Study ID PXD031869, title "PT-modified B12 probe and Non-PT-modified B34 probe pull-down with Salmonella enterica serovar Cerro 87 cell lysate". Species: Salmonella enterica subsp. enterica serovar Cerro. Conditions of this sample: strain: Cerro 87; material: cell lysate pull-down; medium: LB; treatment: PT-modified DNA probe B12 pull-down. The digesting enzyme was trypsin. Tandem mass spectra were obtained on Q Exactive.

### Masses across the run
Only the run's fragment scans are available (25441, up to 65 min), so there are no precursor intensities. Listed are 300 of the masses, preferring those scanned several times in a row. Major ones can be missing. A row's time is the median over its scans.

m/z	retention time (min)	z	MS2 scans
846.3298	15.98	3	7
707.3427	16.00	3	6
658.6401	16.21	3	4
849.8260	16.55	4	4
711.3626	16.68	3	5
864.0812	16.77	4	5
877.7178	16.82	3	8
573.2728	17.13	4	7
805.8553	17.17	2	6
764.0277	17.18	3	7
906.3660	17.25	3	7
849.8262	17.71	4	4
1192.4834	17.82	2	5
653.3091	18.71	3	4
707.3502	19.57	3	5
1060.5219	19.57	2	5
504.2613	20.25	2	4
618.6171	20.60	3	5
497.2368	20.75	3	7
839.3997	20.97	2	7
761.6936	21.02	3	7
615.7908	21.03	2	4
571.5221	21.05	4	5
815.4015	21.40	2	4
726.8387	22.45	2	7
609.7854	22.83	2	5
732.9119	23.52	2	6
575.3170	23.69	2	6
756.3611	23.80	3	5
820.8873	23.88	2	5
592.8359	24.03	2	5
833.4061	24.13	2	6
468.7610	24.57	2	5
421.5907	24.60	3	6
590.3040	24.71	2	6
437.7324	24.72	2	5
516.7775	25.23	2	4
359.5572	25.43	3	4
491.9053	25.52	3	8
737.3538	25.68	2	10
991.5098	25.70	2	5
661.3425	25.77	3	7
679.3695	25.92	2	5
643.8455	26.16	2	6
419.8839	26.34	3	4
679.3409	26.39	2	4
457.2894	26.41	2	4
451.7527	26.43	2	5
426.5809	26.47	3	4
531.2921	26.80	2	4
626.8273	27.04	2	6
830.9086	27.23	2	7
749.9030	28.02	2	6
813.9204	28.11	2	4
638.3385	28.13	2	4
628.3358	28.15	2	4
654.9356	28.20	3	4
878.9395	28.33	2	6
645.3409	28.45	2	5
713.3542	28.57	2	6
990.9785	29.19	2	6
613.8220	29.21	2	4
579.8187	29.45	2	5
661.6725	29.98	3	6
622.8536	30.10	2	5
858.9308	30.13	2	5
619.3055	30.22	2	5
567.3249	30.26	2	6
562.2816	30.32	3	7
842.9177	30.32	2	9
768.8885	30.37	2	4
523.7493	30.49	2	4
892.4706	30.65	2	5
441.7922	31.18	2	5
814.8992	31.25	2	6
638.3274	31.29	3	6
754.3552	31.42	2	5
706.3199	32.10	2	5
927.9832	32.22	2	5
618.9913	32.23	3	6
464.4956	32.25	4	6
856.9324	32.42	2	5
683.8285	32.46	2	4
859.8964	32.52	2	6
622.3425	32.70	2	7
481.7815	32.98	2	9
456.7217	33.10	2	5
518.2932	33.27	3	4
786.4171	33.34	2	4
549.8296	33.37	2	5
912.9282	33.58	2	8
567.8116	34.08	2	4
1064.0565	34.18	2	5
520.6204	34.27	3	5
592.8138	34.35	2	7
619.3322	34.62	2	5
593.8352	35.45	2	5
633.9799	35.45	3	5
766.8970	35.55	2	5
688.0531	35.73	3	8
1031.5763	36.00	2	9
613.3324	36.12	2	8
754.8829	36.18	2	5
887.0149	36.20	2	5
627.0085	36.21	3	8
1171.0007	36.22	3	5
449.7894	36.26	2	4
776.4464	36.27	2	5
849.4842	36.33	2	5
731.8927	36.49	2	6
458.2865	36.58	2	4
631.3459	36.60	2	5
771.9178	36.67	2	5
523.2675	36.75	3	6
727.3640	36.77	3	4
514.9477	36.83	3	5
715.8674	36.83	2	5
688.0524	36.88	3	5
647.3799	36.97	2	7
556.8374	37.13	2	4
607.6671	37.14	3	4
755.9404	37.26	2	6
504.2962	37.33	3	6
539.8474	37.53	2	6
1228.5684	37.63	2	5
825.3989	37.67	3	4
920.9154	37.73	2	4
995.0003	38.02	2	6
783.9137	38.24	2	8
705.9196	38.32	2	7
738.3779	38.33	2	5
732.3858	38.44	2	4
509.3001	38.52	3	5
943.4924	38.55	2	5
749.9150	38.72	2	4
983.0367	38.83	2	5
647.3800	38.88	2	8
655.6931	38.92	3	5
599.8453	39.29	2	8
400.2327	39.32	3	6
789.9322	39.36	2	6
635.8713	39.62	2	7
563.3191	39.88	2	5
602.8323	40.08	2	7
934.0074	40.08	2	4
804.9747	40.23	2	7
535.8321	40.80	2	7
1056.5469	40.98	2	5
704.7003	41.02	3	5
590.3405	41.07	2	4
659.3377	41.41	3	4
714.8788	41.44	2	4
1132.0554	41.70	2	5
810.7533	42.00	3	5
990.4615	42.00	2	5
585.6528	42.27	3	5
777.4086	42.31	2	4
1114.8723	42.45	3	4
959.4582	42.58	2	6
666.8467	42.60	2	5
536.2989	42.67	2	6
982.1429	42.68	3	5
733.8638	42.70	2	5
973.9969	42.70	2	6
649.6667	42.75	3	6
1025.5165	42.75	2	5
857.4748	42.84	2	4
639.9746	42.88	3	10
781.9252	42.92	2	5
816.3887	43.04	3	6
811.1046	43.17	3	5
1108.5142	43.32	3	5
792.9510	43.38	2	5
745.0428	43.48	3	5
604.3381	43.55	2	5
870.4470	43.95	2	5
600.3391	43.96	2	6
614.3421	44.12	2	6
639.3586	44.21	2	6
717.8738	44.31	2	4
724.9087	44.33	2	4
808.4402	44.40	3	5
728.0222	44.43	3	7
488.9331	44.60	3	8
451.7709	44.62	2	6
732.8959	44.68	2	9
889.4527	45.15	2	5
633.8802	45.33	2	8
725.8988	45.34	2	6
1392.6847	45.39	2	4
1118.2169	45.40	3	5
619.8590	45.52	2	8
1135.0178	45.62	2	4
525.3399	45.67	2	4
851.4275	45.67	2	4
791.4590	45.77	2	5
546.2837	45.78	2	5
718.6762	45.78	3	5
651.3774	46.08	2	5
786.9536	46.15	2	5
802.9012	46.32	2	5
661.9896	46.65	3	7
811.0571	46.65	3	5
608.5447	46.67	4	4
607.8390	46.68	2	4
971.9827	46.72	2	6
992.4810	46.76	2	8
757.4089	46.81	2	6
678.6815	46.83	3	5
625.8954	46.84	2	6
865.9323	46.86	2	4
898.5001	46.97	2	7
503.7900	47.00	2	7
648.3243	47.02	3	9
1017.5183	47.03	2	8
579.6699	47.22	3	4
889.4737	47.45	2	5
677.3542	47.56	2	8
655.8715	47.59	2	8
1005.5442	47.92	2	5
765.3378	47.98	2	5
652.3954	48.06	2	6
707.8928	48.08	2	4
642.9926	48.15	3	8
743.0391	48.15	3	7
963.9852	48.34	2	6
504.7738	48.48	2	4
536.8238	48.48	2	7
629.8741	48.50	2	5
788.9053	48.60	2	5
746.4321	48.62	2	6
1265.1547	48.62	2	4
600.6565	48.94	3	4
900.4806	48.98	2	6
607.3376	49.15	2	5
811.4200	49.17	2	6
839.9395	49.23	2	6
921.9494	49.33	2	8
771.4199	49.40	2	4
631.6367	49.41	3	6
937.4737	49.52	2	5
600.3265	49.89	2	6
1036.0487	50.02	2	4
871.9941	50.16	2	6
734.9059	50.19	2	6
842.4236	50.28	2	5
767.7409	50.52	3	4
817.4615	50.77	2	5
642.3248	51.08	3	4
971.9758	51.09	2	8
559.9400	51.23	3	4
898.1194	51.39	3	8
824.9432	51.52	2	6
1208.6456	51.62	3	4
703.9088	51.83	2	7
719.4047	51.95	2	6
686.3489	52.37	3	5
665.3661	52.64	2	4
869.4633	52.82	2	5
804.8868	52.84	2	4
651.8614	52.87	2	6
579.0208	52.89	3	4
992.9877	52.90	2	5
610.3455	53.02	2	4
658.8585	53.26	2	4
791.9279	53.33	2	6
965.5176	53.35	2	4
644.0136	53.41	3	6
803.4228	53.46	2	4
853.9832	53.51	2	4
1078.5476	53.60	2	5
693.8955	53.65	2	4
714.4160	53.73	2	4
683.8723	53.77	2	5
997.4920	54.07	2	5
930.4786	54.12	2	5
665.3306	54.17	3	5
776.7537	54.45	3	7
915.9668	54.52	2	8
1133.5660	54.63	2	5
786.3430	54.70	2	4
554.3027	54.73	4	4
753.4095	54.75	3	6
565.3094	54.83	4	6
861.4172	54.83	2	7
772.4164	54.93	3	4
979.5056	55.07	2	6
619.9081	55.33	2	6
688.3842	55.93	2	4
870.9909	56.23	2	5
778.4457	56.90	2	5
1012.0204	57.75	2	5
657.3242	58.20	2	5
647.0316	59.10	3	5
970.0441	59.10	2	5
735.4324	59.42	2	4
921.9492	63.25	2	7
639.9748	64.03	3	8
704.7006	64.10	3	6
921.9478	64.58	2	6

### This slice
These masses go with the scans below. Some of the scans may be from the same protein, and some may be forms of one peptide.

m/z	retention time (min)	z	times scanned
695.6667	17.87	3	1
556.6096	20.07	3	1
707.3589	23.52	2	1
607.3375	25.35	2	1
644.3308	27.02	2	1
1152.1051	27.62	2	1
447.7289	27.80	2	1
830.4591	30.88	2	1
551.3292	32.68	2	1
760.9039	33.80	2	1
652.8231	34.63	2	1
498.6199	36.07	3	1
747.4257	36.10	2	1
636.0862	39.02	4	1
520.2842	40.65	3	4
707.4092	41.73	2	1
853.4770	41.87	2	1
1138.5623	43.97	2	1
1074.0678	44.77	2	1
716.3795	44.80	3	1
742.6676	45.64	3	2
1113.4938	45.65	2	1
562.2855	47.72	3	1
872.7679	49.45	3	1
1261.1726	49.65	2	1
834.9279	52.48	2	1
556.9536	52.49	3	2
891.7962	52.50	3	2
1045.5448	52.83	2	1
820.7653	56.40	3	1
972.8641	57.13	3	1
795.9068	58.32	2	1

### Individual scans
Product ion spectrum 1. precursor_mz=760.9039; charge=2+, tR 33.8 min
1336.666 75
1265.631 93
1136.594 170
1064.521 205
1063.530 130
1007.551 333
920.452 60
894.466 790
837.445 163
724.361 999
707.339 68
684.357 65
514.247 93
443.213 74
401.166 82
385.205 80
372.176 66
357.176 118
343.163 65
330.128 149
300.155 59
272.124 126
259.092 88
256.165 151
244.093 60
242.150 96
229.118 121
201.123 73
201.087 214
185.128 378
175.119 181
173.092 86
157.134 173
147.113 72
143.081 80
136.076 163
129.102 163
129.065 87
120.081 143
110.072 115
Matched peaks: 175.12 y1 +R; 724.36 y6; 837.45 y7 +L; 894.47 y8 +G; 1007.55 y9 +L; 1136.59 y10 +E; 1265.63 y11 +E; 1336.67 y12 +A; 185.13 b2 +LA; 256.17 b3 +A; 385.21 b4 +E; 514.25 b5 +E; 684.36 b7 +LG; 707.34 y6-NH3; 157.13 a2; 143.08 internal AA; 173.09 internal AE-CO; 201.09 internal AE; 259.09 internal EE; 272.12 internal AAE; 300.16 internal ELG; 330.13 internal AEE; 372.18 internal EEL; 401.17 internal AAEE; 443.21 internal AEEL; 136.08 immonium Y
Peptide: LAAEELGLPTSTYR 0.99

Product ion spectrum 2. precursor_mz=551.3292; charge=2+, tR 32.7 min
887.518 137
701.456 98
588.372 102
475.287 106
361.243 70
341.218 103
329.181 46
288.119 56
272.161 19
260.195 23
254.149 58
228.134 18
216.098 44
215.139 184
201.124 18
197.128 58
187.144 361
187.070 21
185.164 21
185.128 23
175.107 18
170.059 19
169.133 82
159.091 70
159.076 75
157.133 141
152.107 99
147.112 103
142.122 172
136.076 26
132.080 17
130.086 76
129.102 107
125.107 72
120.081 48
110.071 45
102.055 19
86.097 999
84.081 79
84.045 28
Matched peaks: 147.11 y1 +K; 260.20 y2 +L; 588.37 y6; 701.46 y7 +L; 185.13 b2 +IA; 272.16 b3 +S; 129.10 y1-H2O; 130.09 y1-NH3; 254.15 b3-H2O; 157.13 a2; 159.08 internal AS; 187.14 internal IT-CO; 197.13 internal IT-H2O; 215.14 internal IT; 288.12 internal ASE; 329.18 internal GITG; 84.05 immonium E-H2O; 84.08 immonium K-NH3; 86.10 immonium L/I; 102.06 immonium E
Peptide: IASELGITGLK 0.85

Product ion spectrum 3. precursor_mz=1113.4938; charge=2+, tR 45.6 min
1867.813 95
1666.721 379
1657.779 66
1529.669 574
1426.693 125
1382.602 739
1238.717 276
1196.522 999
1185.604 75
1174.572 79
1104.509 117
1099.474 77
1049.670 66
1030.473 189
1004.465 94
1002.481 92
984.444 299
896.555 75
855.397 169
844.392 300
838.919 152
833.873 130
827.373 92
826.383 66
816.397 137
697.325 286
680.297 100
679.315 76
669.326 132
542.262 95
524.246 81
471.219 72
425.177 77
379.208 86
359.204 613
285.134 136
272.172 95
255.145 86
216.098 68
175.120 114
Matched peaks: 175.12 y1 +R; 272.17 y2 +P; 359.20 y3 +S; 855.40 y7; 984.44 y8 +E; 1099.47 y9 +D; 1196.52 y10 +P; 1382.60 y11 +W; 1529.67 y12 +F; 1666.72 y13 +H; 833.87 y13²⁺; 216.10 b2 +NT; 697.33 b7; 844.39 b8 +F; 1030.47 b9 +W; 255.15 y2-NH3; 542.26 b6-H2O; 679.32 b7-H2O; 680.30 b7-NH3; 826.38 b8-H2O; 827.37 b8-NH3; 816.40 a8; 1002.48 a9; 285.13 internal HF
Peptide: NTGTSVHFWPDESFFDSPR 0.99

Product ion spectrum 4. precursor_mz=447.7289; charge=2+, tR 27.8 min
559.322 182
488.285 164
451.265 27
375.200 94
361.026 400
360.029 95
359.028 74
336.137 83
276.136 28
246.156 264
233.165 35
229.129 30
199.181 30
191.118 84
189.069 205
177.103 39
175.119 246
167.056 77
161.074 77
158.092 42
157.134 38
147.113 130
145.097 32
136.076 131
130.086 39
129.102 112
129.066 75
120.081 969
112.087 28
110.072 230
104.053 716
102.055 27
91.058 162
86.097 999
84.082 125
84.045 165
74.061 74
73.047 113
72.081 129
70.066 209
Matched peaks: 175.12 y1 +R; 246.16 y2 +A; 375.20 y3 +E; 488.29 y4 +L; 559.32 y5 +A; 189.07 b2 +MG; 336.14 b3 +F; 158.09 y1-NH3; 229.13 y2-NH3; 161.07 a2; 276.14 internal GFA; 84.05 immonium E-H2O; 86.10 immonium L/I; 102.06 immonium E; 104.05 immonium M; 112.09 immonium R-NH3; 120.08 immonium F
Peptide: MGFALEAR 0.99

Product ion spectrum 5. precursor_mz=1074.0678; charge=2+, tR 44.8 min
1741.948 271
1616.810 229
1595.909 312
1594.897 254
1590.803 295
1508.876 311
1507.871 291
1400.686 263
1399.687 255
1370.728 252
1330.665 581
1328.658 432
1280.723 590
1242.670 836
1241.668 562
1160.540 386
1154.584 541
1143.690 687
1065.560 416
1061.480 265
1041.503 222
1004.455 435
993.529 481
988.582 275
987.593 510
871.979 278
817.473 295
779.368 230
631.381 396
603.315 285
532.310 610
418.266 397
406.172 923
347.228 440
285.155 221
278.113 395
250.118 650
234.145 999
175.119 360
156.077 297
Matched peaks: 234.15 y2 +SK; 347.23 y3 +L; 418.27 y4 +A; 532.31 y5 +N; 631.38 y6 +V; 817.47 y8 +SV; 987.59 y10 +GI; 1143.69 y12 +GV; 1280.72 y13 +H; 1507.87 y16 +GGL; 1594.90 y17 +S; 1741.95 y18 +F; 278.11 b2 +NY; 406.17 b3 +Q; 1004.46 b9; 1061.48 b10 +G; 1160.54 b11 +V; 1330.67 b13 +GI; 1399.69 b14-H2O; 1400.69 b14-NH3; 250.12 a2; 1065.56 parent-NH3²⁺; 285.16 internal VNA; 1508.88 y16 M+1; 1595.91 y17 M+1
Peptide: NYQFSGGLHGVGISVVNALSK 0.99

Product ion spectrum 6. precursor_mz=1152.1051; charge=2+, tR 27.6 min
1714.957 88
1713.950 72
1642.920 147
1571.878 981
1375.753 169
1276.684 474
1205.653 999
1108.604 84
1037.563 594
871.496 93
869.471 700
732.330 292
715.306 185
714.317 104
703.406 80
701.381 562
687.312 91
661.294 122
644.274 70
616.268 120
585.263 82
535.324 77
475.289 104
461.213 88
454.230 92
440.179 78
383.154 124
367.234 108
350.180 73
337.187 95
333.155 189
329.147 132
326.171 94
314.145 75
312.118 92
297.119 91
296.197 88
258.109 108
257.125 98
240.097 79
Matched peaks: 475.29 y4; 701.38 y6 +PE; 869.47 y8 +PA; 1037.56 y10 +PA; 1108.60 y11 +A; 1205.65 y12 +P; 1276.68 y13 +A; 1375.75 y14 +V; 1571.88 y16 +PV; 1642.92 y17 +A; 1713.95 y18 +A; 333.16 b3 +FGQ; 461.21 b4 +Q; 661.29 b6 +EA; 732.33 b7 +A; 644.27 b6-NH3; 714.32 b7-H2O; 715.31 b7-NH3; 240.10 internal QE-H2O; 257.13 internal QQ; 258.11 internal QE; 296.20 internal PVV; 314.15 internal GQQ; 326.17 internal PEV; 329.15 internal QEA; 337.19 internal APAP; 367.23 internal APVV; 454.23 internal PEVQ; 535.32 internal PVVAPA; 1714.96 y18 M+1
Peptide: FGQQEAAPVVAPAPAPAPEVQTK 0.99

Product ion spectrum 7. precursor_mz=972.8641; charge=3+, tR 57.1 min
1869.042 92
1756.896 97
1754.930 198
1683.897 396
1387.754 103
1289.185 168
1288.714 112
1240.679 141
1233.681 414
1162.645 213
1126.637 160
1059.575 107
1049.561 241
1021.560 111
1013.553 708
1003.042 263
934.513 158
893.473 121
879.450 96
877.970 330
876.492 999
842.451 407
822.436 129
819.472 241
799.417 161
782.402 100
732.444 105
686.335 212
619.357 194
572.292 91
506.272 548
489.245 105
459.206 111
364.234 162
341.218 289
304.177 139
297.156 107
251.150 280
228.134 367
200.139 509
Matched peaks: 506.27 y4; 619.36 y5 +L; 732.44 y6 +L; 819.47 y7 +S; 876.49 y8 +G; 1013.55 y9 +H; 1126.64 y10 +L; 1240.68 y11 +N; 1387.75 y12 +F; 1683.90 y16; 842.45 y16²⁺; 1754.93 y17 +A; 877.97 y17²⁺; 934.51 y18²⁺ +L; 1003.04 y19²⁺ +H; 1059.58 y20²⁺ +L; 228.13 b2 +NL; 341.22 b3 +L; 686.34 b6 +SEE; 799.42 b7 +I; 1049.56 b9 +LH; 1162.65 b10 +L; 1233.68 b11 +A; 489.25 y4-NH3; 200.14 a2; 251.15 internal LH; 297.16 internal APAG; 364.23 internal ILH; 459.21 internal LSEE
Peptide: NLLSEEILHLAPAGAFNLHGSLLPAYR 0.99

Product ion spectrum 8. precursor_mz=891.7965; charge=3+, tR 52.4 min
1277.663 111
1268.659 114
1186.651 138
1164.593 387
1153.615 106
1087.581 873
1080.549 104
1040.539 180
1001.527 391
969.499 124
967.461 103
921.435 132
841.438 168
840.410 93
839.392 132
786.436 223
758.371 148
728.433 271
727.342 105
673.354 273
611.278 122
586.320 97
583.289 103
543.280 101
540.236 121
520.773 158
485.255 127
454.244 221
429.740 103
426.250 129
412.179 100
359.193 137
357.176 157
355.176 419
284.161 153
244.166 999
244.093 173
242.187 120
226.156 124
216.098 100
Matched peaks: 244.17 y2 +PK; 359.19 y3 +D; 586.32 y5 +NL; 673.35 y6 +S; 786.44 y7 +L; 1001.53 y9 +SQ; 1164.59 y10 +Y; 1277.66 y11 +L; 841.44 b8; 969.50 b9 +Q; 485.26 b9²⁺; 1040.54 b10 +A; 520.77 b10²⁺; 1153.62 b11 +L; 1268.66 b12 +D; 226.16 y2-H2O; 284.16 b3-H2O; 216.10 internal SQ; 242.19 internal LK; 244.09 internal DQ; 357.18 internal LDQ; 611.28 internal PEGQQA
Peptide: STLKPEGQQALDQLYSQLSNLDPK 0.99

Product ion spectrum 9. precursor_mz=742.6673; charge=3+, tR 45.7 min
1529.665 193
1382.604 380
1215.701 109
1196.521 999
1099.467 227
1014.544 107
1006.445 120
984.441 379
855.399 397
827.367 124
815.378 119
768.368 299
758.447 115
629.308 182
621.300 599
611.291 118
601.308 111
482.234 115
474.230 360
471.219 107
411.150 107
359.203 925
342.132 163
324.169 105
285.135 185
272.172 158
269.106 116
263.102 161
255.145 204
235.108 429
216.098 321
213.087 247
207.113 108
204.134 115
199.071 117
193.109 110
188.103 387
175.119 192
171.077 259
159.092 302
Same neutral mass as scan 3, at another charge and at about the same time. Recurring here: that scan's y2, y3, y7, y8, y9, y10, y11 and y12.
Matched peaks: 175.12 y1 +R; 272.17 y2 +P; 359.20 y3 +S; 474.23 y4 +D; 621.30 y5 +F; 768.37 y6 +F; 855.40 y7 +S; 984.44 y8 +E; 1099.47 y9 +D; 1196.52 y10 +P; 1382.60 y11 +W; 1529.67 y12 +F; 216.10 b2 +NT; 255.15 y2-NH3; 199.07 b2-NH3; 827.37 b8-NH3; 188.10 a2; 207.11 internal SF-CO; 213.09 internal PD; 235.11 internal SF; 263.10 internal FD; 285.14 internal HF; 324.17 internal SVH; 342.13 internal PDE; 159.09 immonium W
Peptide: NTGTSVHFWPDESFFDSPR 0.99

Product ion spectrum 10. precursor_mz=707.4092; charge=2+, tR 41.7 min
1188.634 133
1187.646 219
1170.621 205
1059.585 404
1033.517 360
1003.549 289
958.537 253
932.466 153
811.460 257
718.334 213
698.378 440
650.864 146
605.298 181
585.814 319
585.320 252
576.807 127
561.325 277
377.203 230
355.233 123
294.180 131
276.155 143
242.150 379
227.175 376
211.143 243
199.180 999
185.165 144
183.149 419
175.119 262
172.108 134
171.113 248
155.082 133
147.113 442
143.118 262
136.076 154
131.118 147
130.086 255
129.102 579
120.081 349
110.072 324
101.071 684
Matched peaks: 147.11 y1 +K; 276.16 y2 +E; 377.20 y3 +T; 561.33 y5 +AL; 698.38 y6 +H; 811.46 y7 +L; 958.54 y8 +F; 1059.59 y9 +T; 1187.65 y10 +Q; 650.86 y11²⁺ +L; 227.18 b2 +IL; 355.23 b3 +Q; 129.10 y1-H2O; 130.09 y1-NH3; 1170.62 y10-NH3; 585.32 y10-H2O²⁺; 585.81 y10-NH3²⁺; 199.18 a2; 242.15 internal LQ; 101.07 immonium Q; 110.07 immonium H; 120.08 immonium F
Peptide: ILQTFLHALTEK 0.99

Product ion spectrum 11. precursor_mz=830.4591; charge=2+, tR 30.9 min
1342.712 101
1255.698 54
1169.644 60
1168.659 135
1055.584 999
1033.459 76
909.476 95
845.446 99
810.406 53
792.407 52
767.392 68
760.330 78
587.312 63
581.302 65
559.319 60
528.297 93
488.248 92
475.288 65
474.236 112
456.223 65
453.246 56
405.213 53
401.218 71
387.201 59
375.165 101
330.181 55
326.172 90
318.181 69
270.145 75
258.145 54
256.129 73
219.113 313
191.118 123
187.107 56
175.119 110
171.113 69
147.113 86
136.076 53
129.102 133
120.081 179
Matched peaks: 147.11 y1 +K; 475.29 y4 +TQV; 845.45 y7 +NQQ; 1055.58 y9 +PI; 528.30 y9²⁺; 1168.66 y10 +I; 1255.70 y11 +S; 219.11 b2 +FA; 318.18 b3 +V; 405.21 b4 +S; 129.10 y1-H2O; 387.20 b4-H2O; 474.24 b5-H2O; 191.12 a2; 171.11 internal AV; 187.11 internal VS; 258.15 internal AVS; 453.25 internal PINQ; 581.30 internal PINQQ; 120.08 immonium F
Peptide: FAVSSIPINQQTQVK 0.99

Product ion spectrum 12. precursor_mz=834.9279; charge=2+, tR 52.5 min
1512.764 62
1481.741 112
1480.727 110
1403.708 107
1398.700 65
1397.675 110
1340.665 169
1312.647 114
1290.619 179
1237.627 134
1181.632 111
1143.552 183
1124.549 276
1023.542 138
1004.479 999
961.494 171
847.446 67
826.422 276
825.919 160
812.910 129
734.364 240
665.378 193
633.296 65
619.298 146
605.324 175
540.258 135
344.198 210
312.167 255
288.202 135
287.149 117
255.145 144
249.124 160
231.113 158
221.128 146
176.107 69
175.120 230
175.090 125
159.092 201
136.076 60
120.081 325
Matched peaks: 175.12 y1 +R; 1004.48 y8; 249.12 b2 +FT; 665.38 b5 +LFR; 1023.54 b8 +PFN; 1340.67 b10 +WM; 1397.68 b11 +G; 255.15 y2-NH3; 312.17 y3-NH3; 1143.55 y9-NH3; 1290.62 y10-NH3; 1403.71 y11-NH3; 231.11 b2-H2O; 344.20 b3-H2O; 221.13 a2; 825.92 parent-H2O²⁺; 826.42 parent-NH3²⁺; 120.08 immonium F; 159.09 immonium W
Peptide: FTLFRPFNWMGPR 0.99

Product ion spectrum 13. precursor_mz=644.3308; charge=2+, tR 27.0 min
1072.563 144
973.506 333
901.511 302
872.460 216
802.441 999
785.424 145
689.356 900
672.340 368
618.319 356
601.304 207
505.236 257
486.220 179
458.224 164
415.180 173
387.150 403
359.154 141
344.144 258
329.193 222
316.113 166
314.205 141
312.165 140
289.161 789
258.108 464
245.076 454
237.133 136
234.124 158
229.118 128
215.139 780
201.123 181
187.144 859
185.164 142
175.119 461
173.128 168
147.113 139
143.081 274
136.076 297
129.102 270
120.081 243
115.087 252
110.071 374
Matched peaks: 175.12 y1 +R; 289.16 y2 +N; 505.24 y4 +TD; 618.32 y5 +L; 689.36 y6 +A; 802.44 y7 +I; 901.51 y8 +V; 143.08 b2 +AA; 258.11 b3 +D; 387.15 b4 +E; 486.22 b5 +V; 115.09 a2; 359.15 a4; 458.22 a5; 187.14 internal LT-CO; 201.12 internal EV-CO; 215.14 internal LT; 229.12 internal EV; 245.08 internal DE; 316.11 internal ADE; 344.14 internal DEV; 415.18 internal ADEV
Peptide: AADEVIALTDNR 0.99

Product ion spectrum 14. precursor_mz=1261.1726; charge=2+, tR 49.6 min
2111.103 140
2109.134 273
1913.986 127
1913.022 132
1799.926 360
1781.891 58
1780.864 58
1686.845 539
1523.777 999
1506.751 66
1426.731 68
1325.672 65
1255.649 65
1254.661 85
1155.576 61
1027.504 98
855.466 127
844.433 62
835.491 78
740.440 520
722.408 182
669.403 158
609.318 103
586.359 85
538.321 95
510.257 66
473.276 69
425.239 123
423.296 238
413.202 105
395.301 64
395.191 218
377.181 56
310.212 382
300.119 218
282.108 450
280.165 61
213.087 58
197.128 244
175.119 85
Matched peaks: 175.12 y1 +R; 669.40 y6; 740.44 y7 +A; 855.47 y8 +D; 1155.58 y11 +QGD; 1325.67 y13 +AV; 1426.73 y14 +T; 1523.78 y15 +P; 1686.85 y16 +Y; 1799.93 y17 +I; 1913.02 y18 +I; 2109.13 y20 +PV; 213.09 b2 +DP; 300.12 b3 +S; 413.20 b4 +L; 510.26 b5 +P; 609.32 b6 +V; 722.41 b7 +I; 835.49 b8 +I; 1781.89 b17; 1506.75 y15-NH3; 282.11 b3-H2O; 395.19 b4-H2O; 197.13 internal PV; 310.21 internal LPV; 423.30 internal LPVI; 586.36 internal PVIIY
Peptide: DPSLPVIIYPTAVQGDDAPGQIVR 0.99

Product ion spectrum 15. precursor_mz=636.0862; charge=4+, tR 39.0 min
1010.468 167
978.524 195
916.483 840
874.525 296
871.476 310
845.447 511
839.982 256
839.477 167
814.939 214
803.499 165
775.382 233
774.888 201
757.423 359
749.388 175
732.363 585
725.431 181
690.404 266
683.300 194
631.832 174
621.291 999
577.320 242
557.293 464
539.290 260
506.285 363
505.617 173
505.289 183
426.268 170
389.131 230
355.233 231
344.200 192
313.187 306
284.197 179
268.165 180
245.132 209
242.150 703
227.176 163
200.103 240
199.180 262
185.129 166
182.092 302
Matched peaks: none made
Peptide: no reliable match

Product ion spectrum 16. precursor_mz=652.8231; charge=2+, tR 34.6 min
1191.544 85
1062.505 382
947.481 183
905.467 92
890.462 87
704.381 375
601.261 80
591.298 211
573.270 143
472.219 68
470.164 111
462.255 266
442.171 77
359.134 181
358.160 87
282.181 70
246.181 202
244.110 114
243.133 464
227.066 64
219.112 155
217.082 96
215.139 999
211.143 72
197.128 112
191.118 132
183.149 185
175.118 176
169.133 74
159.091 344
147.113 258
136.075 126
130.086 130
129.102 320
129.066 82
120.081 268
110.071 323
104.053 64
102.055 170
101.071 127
Matched peaks: 147.11 y1 +K; 246.18 y2 +V; 462.26 y4 +SE; 591.30 y5 +E; 704.38 y6 +L; 890.46 y7 +W; 947.48 y8 +G; 1062.51 y9 +D; 1191.54 y10 +E; 243.13 b2 +LE; 358.16 b3 +D; 601.26 b5 +GW; 129.10 y1-H2O; 130.09 y1-NH3; 215.14 a2; 573.27 a5; 217.08 internal ES; 359.13 internal DGW; 472.22 internal DGWL; 102.06 immonium E; 159.09 immonium W
Peptide: LEDGWLESEVK 0.99

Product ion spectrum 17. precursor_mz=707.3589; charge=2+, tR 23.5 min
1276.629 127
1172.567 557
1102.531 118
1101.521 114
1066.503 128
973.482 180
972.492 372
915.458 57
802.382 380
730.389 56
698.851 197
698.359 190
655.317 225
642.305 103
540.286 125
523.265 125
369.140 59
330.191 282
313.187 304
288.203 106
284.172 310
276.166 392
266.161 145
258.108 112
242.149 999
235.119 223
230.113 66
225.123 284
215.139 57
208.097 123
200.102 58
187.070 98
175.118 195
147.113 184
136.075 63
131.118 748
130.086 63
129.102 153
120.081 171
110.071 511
Matched peaks: 147.11 y1 +K; 284.17 y2 +H; 540.29 y4 +QQ; 655.32 y5 +D; 802.38 y6 +F; 915.46 y7 +L; 972.49 y8 +G; 1101.52 y9 +E; 1172.57 y10 +A; 242.15 b2 +LQ; 313.19 b3 +A; 129.10 y1-H2O; 130.09 y1-NH3; 266.16 y2-H2O; 523.27 y4-NH3; 642.31 y11-NH3²⁺; 225.12 b2-NH3; 698.36 parent-H2O²⁺; 698.85 parent-NH3²⁺; 187.07 internal EG; 200.10 internal QA; 258.11 internal AEG; 110.07 immonium H; 120.08 immonium F; 1102.53 y9 M+1
Peptide: LQAEGLFDQQHK 0.99

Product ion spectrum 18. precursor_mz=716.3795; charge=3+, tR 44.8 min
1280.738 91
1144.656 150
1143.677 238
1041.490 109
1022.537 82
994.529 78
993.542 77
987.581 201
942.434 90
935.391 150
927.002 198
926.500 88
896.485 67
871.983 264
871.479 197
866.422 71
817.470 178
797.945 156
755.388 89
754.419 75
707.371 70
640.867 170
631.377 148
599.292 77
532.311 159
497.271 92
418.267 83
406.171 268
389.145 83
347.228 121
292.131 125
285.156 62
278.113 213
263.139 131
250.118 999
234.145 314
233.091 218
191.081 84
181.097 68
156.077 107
Same neutral mass as scan 5, at another charge and at about the same time. The peaks in common include scan 5's y3, y4, y5, y6, y8, y10, y12 and y13.
Matched peaks: 234.15 y2 +SK; 347.23 y3 +L; 418.27 y4 +A; 532.31 y5 +N; 631.38 y6 +V; 817.47 y8 +SV; 987.58 y10 +GI; 1143.68 y12 +GV; 1280.74 y13 +H; 640.87 y13²⁺; 754.42 y16²⁺ +GGL; 797.95 y17²⁺ +S; 871.48 y18²⁺ +F; 278.11 b2 +NY; 406.17 b3 +Q; 926.50 y19-H2O²⁺; 927.00 y19-NH3²⁺; 389.15 b3-NH3; 250.12 a2; 285.16 internal VNA; 292.13 internal YQ; 871.98 y18²⁺ M+1
Peptide: NYQFSGGLHGVGISVVNALSK 0.99

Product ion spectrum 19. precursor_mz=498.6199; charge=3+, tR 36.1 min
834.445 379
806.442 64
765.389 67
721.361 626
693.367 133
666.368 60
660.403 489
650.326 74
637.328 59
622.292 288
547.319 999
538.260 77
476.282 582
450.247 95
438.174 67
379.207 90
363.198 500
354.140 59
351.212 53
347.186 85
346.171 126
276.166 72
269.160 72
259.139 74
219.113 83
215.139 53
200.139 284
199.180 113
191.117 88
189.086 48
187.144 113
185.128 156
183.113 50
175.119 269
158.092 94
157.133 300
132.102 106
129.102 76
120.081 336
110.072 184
Matched peaks: 175.12 y1 +R; 276.17 y2 +T; 363.20 y3 +S; 476.28 y4 +I; 547.32 y5 +A; 660.40 y6 +L; 185.13 b2 +AL; 379.21 b4 +GH; 450.25 b5 +A; 622.29 b7 +GD; 721.36 b8 +V; 834.45 b9 +L; 158.09 y1-NH3; 259.14 y2-NH3; 346.17 y3-NH3; 157.13 a2; 351.21 a4; 693.37 a8; 189.09 internal ST; 110.07 immonium H
Peptide: ALGHAGDVLLAISTR 0.99

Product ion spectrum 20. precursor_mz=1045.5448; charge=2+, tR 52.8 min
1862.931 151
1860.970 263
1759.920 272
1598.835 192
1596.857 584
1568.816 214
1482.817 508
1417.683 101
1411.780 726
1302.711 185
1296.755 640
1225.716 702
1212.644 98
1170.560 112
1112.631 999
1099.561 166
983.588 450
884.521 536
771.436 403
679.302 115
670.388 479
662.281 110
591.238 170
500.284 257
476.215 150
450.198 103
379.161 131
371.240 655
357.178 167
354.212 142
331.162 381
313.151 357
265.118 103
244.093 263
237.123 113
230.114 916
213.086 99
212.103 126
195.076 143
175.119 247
Matched peaks: 175.12 y1 +R; 371.24 y3 +PV; 500.28 y4 +E; 670.39 y6 +GL; 771.44 y7 +T; 884.52 y8 +L; 983.59 y9 +V; 1112.63 y10 +E; 1225.72 y11 +I; 1296.76 y12 +A; 1411.78 y13 +D; 1482.82 y14 +A; 1596.86 y15 +N; 1759.92 y16 +Y; 1860.97 y17 +T; 230.11 b2 +TQ; 331.16 b3 +T; 679.30 b6 +YNA; 354.21 y3-NH3; 212.10 b2-H2O; 213.09 b2-NH3; 313.15 b3-H2O; 476.22 b4-H2O; 591.24 b5-NH3; 662.28 b6-NH3; 237.12 internal TY-CO; 265.12 internal TY; 379.16 internal TYN; 450.20 internal TYNA
Peptide: TQTYNADAIEVLTGLEPVR 0.99

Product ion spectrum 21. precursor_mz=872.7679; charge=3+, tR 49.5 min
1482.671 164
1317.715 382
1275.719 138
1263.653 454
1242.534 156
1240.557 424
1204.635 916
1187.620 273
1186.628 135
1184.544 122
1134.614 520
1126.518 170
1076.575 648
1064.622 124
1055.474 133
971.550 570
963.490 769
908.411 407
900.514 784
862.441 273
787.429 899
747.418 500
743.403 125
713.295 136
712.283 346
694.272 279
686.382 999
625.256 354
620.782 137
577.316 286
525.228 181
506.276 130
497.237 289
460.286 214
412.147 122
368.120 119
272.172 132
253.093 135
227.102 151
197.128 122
Matched peaks: 460.29 y4; 686.38 y6 +PE; 787.43 y7 +T; 900.51 y8 +I; 971.55 y9 +A; 1134.61 y10 +Y; 1263.65 y11 +E; 253.09 b2 +DH; 368.12 b3 +D; 625.26 b6 +TGV; 712.28 b7 +S; 908.41 b9 +PV; 1055.47 b10 +F; 1126.52 b11 +A; 1240.56 b13 +GG; 620.78 b13²⁺; 1482.67 b15 +IE; 694.27 b7-H2O; 197.13 internal PV; 227.10 internal PE
Peptide: DHDTGVSPVFAGGIEYAITPEIATR 0.99

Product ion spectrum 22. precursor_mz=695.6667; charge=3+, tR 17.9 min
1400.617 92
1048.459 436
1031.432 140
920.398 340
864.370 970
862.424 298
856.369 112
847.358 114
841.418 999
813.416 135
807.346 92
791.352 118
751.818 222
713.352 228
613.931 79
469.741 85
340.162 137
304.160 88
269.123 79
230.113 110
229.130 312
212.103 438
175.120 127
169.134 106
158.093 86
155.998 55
Matched peaks: 175.12 y1 +R; 304.16 y2 +E; 791.35 y6; 920.40 y7 +E; 1048.46 y8 +Q; 713.35 b6; 841.42 b7 +Q; 469.74 b8²⁺ +P; 158.09 y1-NH3; 1031.43 y8-NH3; 807.35 y13-NH3²⁺
Peptide: ALNREEQPVQETEQEER 0.99

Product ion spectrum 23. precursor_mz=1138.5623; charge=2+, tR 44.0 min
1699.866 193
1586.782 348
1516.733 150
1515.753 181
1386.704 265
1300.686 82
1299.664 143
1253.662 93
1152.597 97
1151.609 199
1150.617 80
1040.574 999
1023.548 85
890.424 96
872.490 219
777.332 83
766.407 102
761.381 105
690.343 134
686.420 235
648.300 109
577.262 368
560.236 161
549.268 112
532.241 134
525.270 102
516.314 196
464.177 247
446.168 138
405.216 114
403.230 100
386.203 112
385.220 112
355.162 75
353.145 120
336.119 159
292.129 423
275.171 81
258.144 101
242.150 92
Matched peaks: 275.17 y2 +QK; 403.23 y3 +Q; 516.31 y4 +L; 686.42 y6 +GL; 872.49 y8 +GE; 1040.57 y10 +PA; 1299.66 y12 +MQ; 1386.70 y13 +S; 1515.75 y14 +E; 1586.78 y15 +A; 1699.87 y16 +I; 336.12 b3 +GDY; 464.18 b4 +Q; 577.26 b5 +I; 690.34 b6 +I; 761.38 b7 +A; 890.42 b8 +E; 258.14 y2-NH3; 385.22 y3-H2O; 386.20 y3-NH3; 1023.55 y10-NH3; 1150.62 y11-H2O; 1151.61 y11-NH3; 446.17 b4-H2O; 560.24 b5-NH3; 549.27 a5; 242.15 internal QI; 292.13 internal YQ; 355.16 internal PAGE; 405.22 internal YQI; 525.27 internal PAGEGL
Peptide: GDYQIIAESMQPAGEGLLQQK 0.99

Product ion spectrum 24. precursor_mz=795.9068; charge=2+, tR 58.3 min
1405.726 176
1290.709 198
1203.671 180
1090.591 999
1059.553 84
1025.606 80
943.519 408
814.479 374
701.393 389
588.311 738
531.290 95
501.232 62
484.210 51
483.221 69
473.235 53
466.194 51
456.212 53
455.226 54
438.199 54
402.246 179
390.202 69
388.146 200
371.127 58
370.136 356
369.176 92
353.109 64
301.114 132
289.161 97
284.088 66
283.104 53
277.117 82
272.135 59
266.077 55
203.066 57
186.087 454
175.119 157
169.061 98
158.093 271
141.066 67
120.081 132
Matched peaks: 175.12 y1 +R; 289.16 y2 +N; 402.25 y3 +L; 531.29 y4 +E; 588.31 y5 +G; 701.39 y6 +L; 814.48 y7 +L; 943.52 y8 +E; 1090.59 y9 +F; 1203.67 y10 +I; 1290.71 y11 +S; 1405.73 y12 +D; 186.09 b2 +NA; 301.11 b3 +D; 388.15 b4 +S; 501.23 b5 +I; 272.14 y2-NH3; 169.06 b2-NH3; 283.10 b3-H2O; 284.09 b3-NH3; 370.14 b4-H2O; 483.22 b5-H2O; 158.09 a2; 473.24 a5; 203.07 internal DS; 277.12 internal FE; 390.20 internal IFE; 120.08 immonium F
Peptide: NADSIFELLGELNR 0.99

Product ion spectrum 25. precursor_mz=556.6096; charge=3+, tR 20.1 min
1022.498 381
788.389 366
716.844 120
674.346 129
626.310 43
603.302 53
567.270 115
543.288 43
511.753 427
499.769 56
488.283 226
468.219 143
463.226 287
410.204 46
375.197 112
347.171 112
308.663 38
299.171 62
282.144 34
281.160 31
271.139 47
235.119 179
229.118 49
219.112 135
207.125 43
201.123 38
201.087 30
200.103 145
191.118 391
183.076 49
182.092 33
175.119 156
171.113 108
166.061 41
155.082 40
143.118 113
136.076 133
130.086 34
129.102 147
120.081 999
Matched peaks: none made
Peptide: unidentified

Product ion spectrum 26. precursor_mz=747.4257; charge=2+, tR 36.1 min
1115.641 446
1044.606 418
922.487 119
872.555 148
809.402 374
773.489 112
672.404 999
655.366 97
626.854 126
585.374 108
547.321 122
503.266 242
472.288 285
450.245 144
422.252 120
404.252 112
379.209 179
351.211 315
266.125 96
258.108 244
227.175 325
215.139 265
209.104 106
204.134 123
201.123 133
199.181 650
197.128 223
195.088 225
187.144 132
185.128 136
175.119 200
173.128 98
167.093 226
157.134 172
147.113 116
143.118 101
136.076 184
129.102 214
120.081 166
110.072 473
The same neutral mass as scan 19, in a different charge state and at about the same time. The peaks in common include that scan's b2, b4, b5, y1 and y5.
Matched peaks: 175.12 y1 +R; 547.32 y5; 773.49 y7 +LL; 872.56 y8 +V; 1044.61 y10 +GD; 1115.64 y11 +A; 626.85 y12²⁺ +H; 655.37 y13²⁺ +G; 185.13 b2 +AL; 379.21 b4 +GH; 450.25 b5 +A; 157.13 a2; 351.21 a4; 422.25 a5; 266.13 internal GHA; 110.07 immonium H
Peptide: ALGHAGDVLLAISTR 0.99

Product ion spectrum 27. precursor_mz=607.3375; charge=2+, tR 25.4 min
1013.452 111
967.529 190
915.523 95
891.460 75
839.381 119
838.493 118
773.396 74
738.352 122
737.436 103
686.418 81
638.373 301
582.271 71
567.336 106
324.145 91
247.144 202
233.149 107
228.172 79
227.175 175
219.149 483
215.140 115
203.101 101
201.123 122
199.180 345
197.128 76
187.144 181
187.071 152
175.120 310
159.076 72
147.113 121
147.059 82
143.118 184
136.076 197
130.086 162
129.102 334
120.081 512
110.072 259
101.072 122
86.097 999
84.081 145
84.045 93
Matched peaks: 175.12 y1 +R; 567.34 y5; 638.37 y6 +A; 737.44 y7 +V; 838.49 y8 +T; 967.53 y9 +E; 247.14 b2 +FV; 219.15 a2; 201.12 internal TV; 84.05 immonium E-H2O; 86.10 immonium L/I; 110.07 immonium H; 120.08 immonium F
Peptide: FVETVAALAHR 0.99

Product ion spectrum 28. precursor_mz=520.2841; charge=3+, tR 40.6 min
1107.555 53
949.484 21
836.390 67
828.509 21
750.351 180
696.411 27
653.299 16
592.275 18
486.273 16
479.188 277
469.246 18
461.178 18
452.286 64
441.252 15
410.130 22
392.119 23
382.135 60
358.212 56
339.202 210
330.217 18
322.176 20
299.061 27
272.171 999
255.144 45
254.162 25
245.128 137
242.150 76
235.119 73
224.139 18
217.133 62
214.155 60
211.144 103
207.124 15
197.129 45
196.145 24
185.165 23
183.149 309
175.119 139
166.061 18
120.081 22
Matched peaks: none made
Peptide: no reliable match

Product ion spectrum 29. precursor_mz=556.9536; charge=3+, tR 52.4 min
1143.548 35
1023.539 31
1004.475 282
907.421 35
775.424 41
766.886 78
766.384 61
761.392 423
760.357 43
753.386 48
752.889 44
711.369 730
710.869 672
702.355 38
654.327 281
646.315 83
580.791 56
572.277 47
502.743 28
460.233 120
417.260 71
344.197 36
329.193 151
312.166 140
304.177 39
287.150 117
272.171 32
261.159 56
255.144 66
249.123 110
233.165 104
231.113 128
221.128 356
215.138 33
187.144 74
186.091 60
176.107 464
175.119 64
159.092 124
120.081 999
Same neutral mass as scan 12, at another charge and at about the same time. Shared peaks include scan 12's b2, b8, y1 and y8.
Matched peaks: 175.12 y1 +R; 272.17 y2 +P; 329.19 y3 +G; 460.23 y4 +M; 646.32 y5 +W; 760.36 y6 +N; 907.42 y7 +F; 1004.48 y8 +P; 502.74 y8²⁺; 580.79 y9²⁺ +R; 654.33 y10²⁺ +F; 710.87 y11²⁺ +L; 761.39 y12²⁺ +T; 249.12 b2 +FT; 1023.54 b8; 255.14 y2-NH3; 312.17 y3-NH3; 1143.55 y9-NH3; 572.28 y9-NH3²⁺; 702.36 y11-NH3²⁺; 231.11 b2-H2O; 344.20 b3-H2O; 221.13 a2; 187.14 internal TL-CO; 215.14 internal TL; 233.17 internal LF-CO; 261.16 internal LF; 304.18 internal FR; 417.26 internal LFR; 120.08 immonium F; 159.09 immonium W; 711.37 y11²⁺ M+1
Peptide: FTLFRPFNWMGPR 0.99

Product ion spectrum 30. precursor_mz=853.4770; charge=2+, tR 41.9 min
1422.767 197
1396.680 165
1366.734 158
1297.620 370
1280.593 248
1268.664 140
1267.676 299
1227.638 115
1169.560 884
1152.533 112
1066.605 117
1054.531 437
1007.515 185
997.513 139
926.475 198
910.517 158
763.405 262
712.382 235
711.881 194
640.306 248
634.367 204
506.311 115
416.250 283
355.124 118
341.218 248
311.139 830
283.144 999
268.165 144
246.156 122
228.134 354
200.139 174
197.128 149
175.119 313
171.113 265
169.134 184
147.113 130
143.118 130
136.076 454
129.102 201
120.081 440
Matched peaks: 147.11 y1 +K; 416.25 y4 +PAT; 1422.77 y14; 711.88 y14²⁺; 171.11 b2 +AV; 129.10 y1-H2O; 143.12 a2; 712.38 y14²⁺ M+1
Peptide: AVIPVAGLGMHMLPATK 0.90

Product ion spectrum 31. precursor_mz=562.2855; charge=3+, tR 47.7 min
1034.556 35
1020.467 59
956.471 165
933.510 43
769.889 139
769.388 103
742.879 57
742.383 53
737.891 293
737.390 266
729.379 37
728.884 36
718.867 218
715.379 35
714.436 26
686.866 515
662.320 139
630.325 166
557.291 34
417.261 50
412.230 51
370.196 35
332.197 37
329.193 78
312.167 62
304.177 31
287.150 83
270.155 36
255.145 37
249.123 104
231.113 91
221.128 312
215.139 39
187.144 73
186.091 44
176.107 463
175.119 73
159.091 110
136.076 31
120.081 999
Relative to scan 12, the neutral mass is about 15.99 Da heavier. Shared peaks include that scan's b2 and y1. Shifted by that mass: scan 12's y8 to 1020.47.
Matched peaks: 175.12 y1 +R; 329.19 y3 +GP; 1020.47 y8; 718.87 y11²⁺ +LFR; 769.39 y12²⁺ +T; 249.12 b2 +FT; 255.15 y2-NH3; 312.17 y3-NH3; 412.23 y4-CH4SO; 956.47 y8-CH4SO; 686.87 y11-CH4SO²⁺; 737.39 y12-CH4SO²⁺; 231.11 b2-H2O; 221.13 a2; 187.14 internal TL-CO; 215.14 internal TL; 304.18 internal FR; 417.26 internal LFR; 120.08 immonium F; 159.09 immonium W; 737.89 y12-CH4SO²⁺ M+1; 769.89 y12²⁺ M+1
Peptide: FTLFRPFNWM[+15.9949]GPR 0.99

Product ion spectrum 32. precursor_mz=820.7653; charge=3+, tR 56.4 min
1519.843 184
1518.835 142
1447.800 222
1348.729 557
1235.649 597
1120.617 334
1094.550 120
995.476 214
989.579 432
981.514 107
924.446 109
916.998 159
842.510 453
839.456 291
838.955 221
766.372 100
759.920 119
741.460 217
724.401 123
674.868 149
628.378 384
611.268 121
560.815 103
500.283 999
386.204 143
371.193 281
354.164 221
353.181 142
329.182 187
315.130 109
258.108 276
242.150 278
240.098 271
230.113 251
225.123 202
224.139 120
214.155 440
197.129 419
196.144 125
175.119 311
Matched peaks: 175.12 y1 +R; 500.28 y4 +PID; 628.38 y5 +K; 741.46 y6 +L; 842.51 y7 +T; 989.58 y8 +F; 1120.62 y9 +M; 560.82 y9²⁺; 1235.65 y10 +D; 1348.73 y11 +I; 674.87 y11²⁺; 1447.80 y12 +V; 724.40 y12²⁺; 1518.84 y13 +A; 759.92 y13²⁺; 838.96 y15²⁺ +SA; 917.00 y17²⁺ +GV; 981.51 y18²⁺ +E; 242.15 b2 +QL; 371.19 b3 +E; 386.20 y3-NH3; 224.14 b2-H2O; 225.12 b2-NH3; 353.18 b3-H2O; 354.16 b3-NH3; 611.27 b5-NH3; 766.37 b7-H2O; 924.45 b9-H2O; 995.48 b10-H2O; 1094.55 b11-H2O; 214.16 a2; 230.11 internal SAA; 240.10 internal EQ-H2O; 258.11 internal EQ; 315.13 internal QEG; 329.18 internal VSAA; 839.46 y15²⁺ M+1; 1519.84 y13 M+1
Peptide: QLEQEGVSAAVIDMFTLKPIDR 0.99

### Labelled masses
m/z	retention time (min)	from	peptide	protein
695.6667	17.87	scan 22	ALNREEQPVQETEQEER	rne
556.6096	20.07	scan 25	unlabelled	-
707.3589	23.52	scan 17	LQAEGLFDQQHK	xseA
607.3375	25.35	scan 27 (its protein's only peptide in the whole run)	FVETVAALAHR	codA (rests on one peptide)
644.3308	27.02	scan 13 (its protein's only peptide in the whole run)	AADEVIALTDNR	SDR family oxidoreductase (A0A2T9Q8C9) (rests on one peptide)
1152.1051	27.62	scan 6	FGQQEAAPVVAPAPAPAPEVQTK	ompA
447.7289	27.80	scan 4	MGFALEAR	xseA
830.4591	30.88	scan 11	FAVSSIPINQQTQVK	sptP
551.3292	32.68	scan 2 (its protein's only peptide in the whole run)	IASELGITGLK	Uncharacterized protein (A0A5U3EVU2) (rests on one peptide)
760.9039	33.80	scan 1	LAAEELGLPTSTYR	purT
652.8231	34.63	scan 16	LEDGWLESEVK	xseA
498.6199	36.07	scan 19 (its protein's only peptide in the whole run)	ALGHAGDVLLAISTR	diaA (rests on one peptide)
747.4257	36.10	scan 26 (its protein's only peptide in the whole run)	ALGHAGDVLLAISTR	diaA (rests on one peptide)
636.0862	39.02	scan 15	unlabelled	-
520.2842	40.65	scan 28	unlabelled	-
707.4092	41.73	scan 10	ILQTFLHALTEK	sptP
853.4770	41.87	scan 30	AVIPVAGLGMHMLPATK	galF
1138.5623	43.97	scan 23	GDYQIIAESMQPAGEGLLQQK	xseA
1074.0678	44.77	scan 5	NYQFSGGLHGVGISVVNALSK	parE
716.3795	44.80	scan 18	NYQFSGGLHGVGISVVNALSK	parE
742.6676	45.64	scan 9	NTGTSVHFWPDESFFDSPR	parE
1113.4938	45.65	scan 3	NTGTSVHFWPDESFFDSPR	parE
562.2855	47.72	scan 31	FTLFRPFNWM[+15.9949]GPR	-
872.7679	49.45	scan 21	DHDTGVSPVFAGGIEYAITPEIATR	ompA
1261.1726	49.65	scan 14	DPSLPVIIYPTAVQGDDAPGQIVR	xseA
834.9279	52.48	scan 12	FTLFRPFNWMGPR	-
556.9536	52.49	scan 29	FTLFRPFNWMGPR	-
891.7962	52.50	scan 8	STLKPEGQQALDQLYSQLSNLDPK	ompA
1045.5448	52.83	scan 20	TQTYNADAIEVLTGLEPVR	parE
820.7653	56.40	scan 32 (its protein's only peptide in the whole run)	QLEQEGVSAAVIDMFTLKPIDR	Transketolase family protein (A0A2T9QC56) (rests on one peptide)
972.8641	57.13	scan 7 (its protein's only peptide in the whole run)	NLLSEEILHLAPAGAFNLHGSLLPAYR	arnA (rests on one peptide)
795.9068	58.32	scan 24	NADSIFELLGELNR	lolD

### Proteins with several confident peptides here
- Scans 3, 5, 9, 18 and 20: 3 peptides of DNA topoisomerase 4 subunit B (parE, P0A2I5). These scans cover residues 2-20, 104-124 and 160-178 of its 630 residues.
- Scans 4, 14, 16, 17 and 23: 5 peptides of Exodeoxyribonuclease 7 large subunit (xseA, Q8ZN58). These scans cover residues 93-113, 121-132, 164-187, 326-333 and 433-443 of its 449 residues.
- Scans 6, 8 and 21: 3 peptides of Outer membrane protein A (ompA, P02936). These scans cover residues 139-163, 195-217 and 232-255 of its 350 residues.
- Scans 10 and 11: 2 peptides of Secreted effector protein SptP (sptP, P74873). These scans cover residues 79-90 and 310-324 of its 543 residues.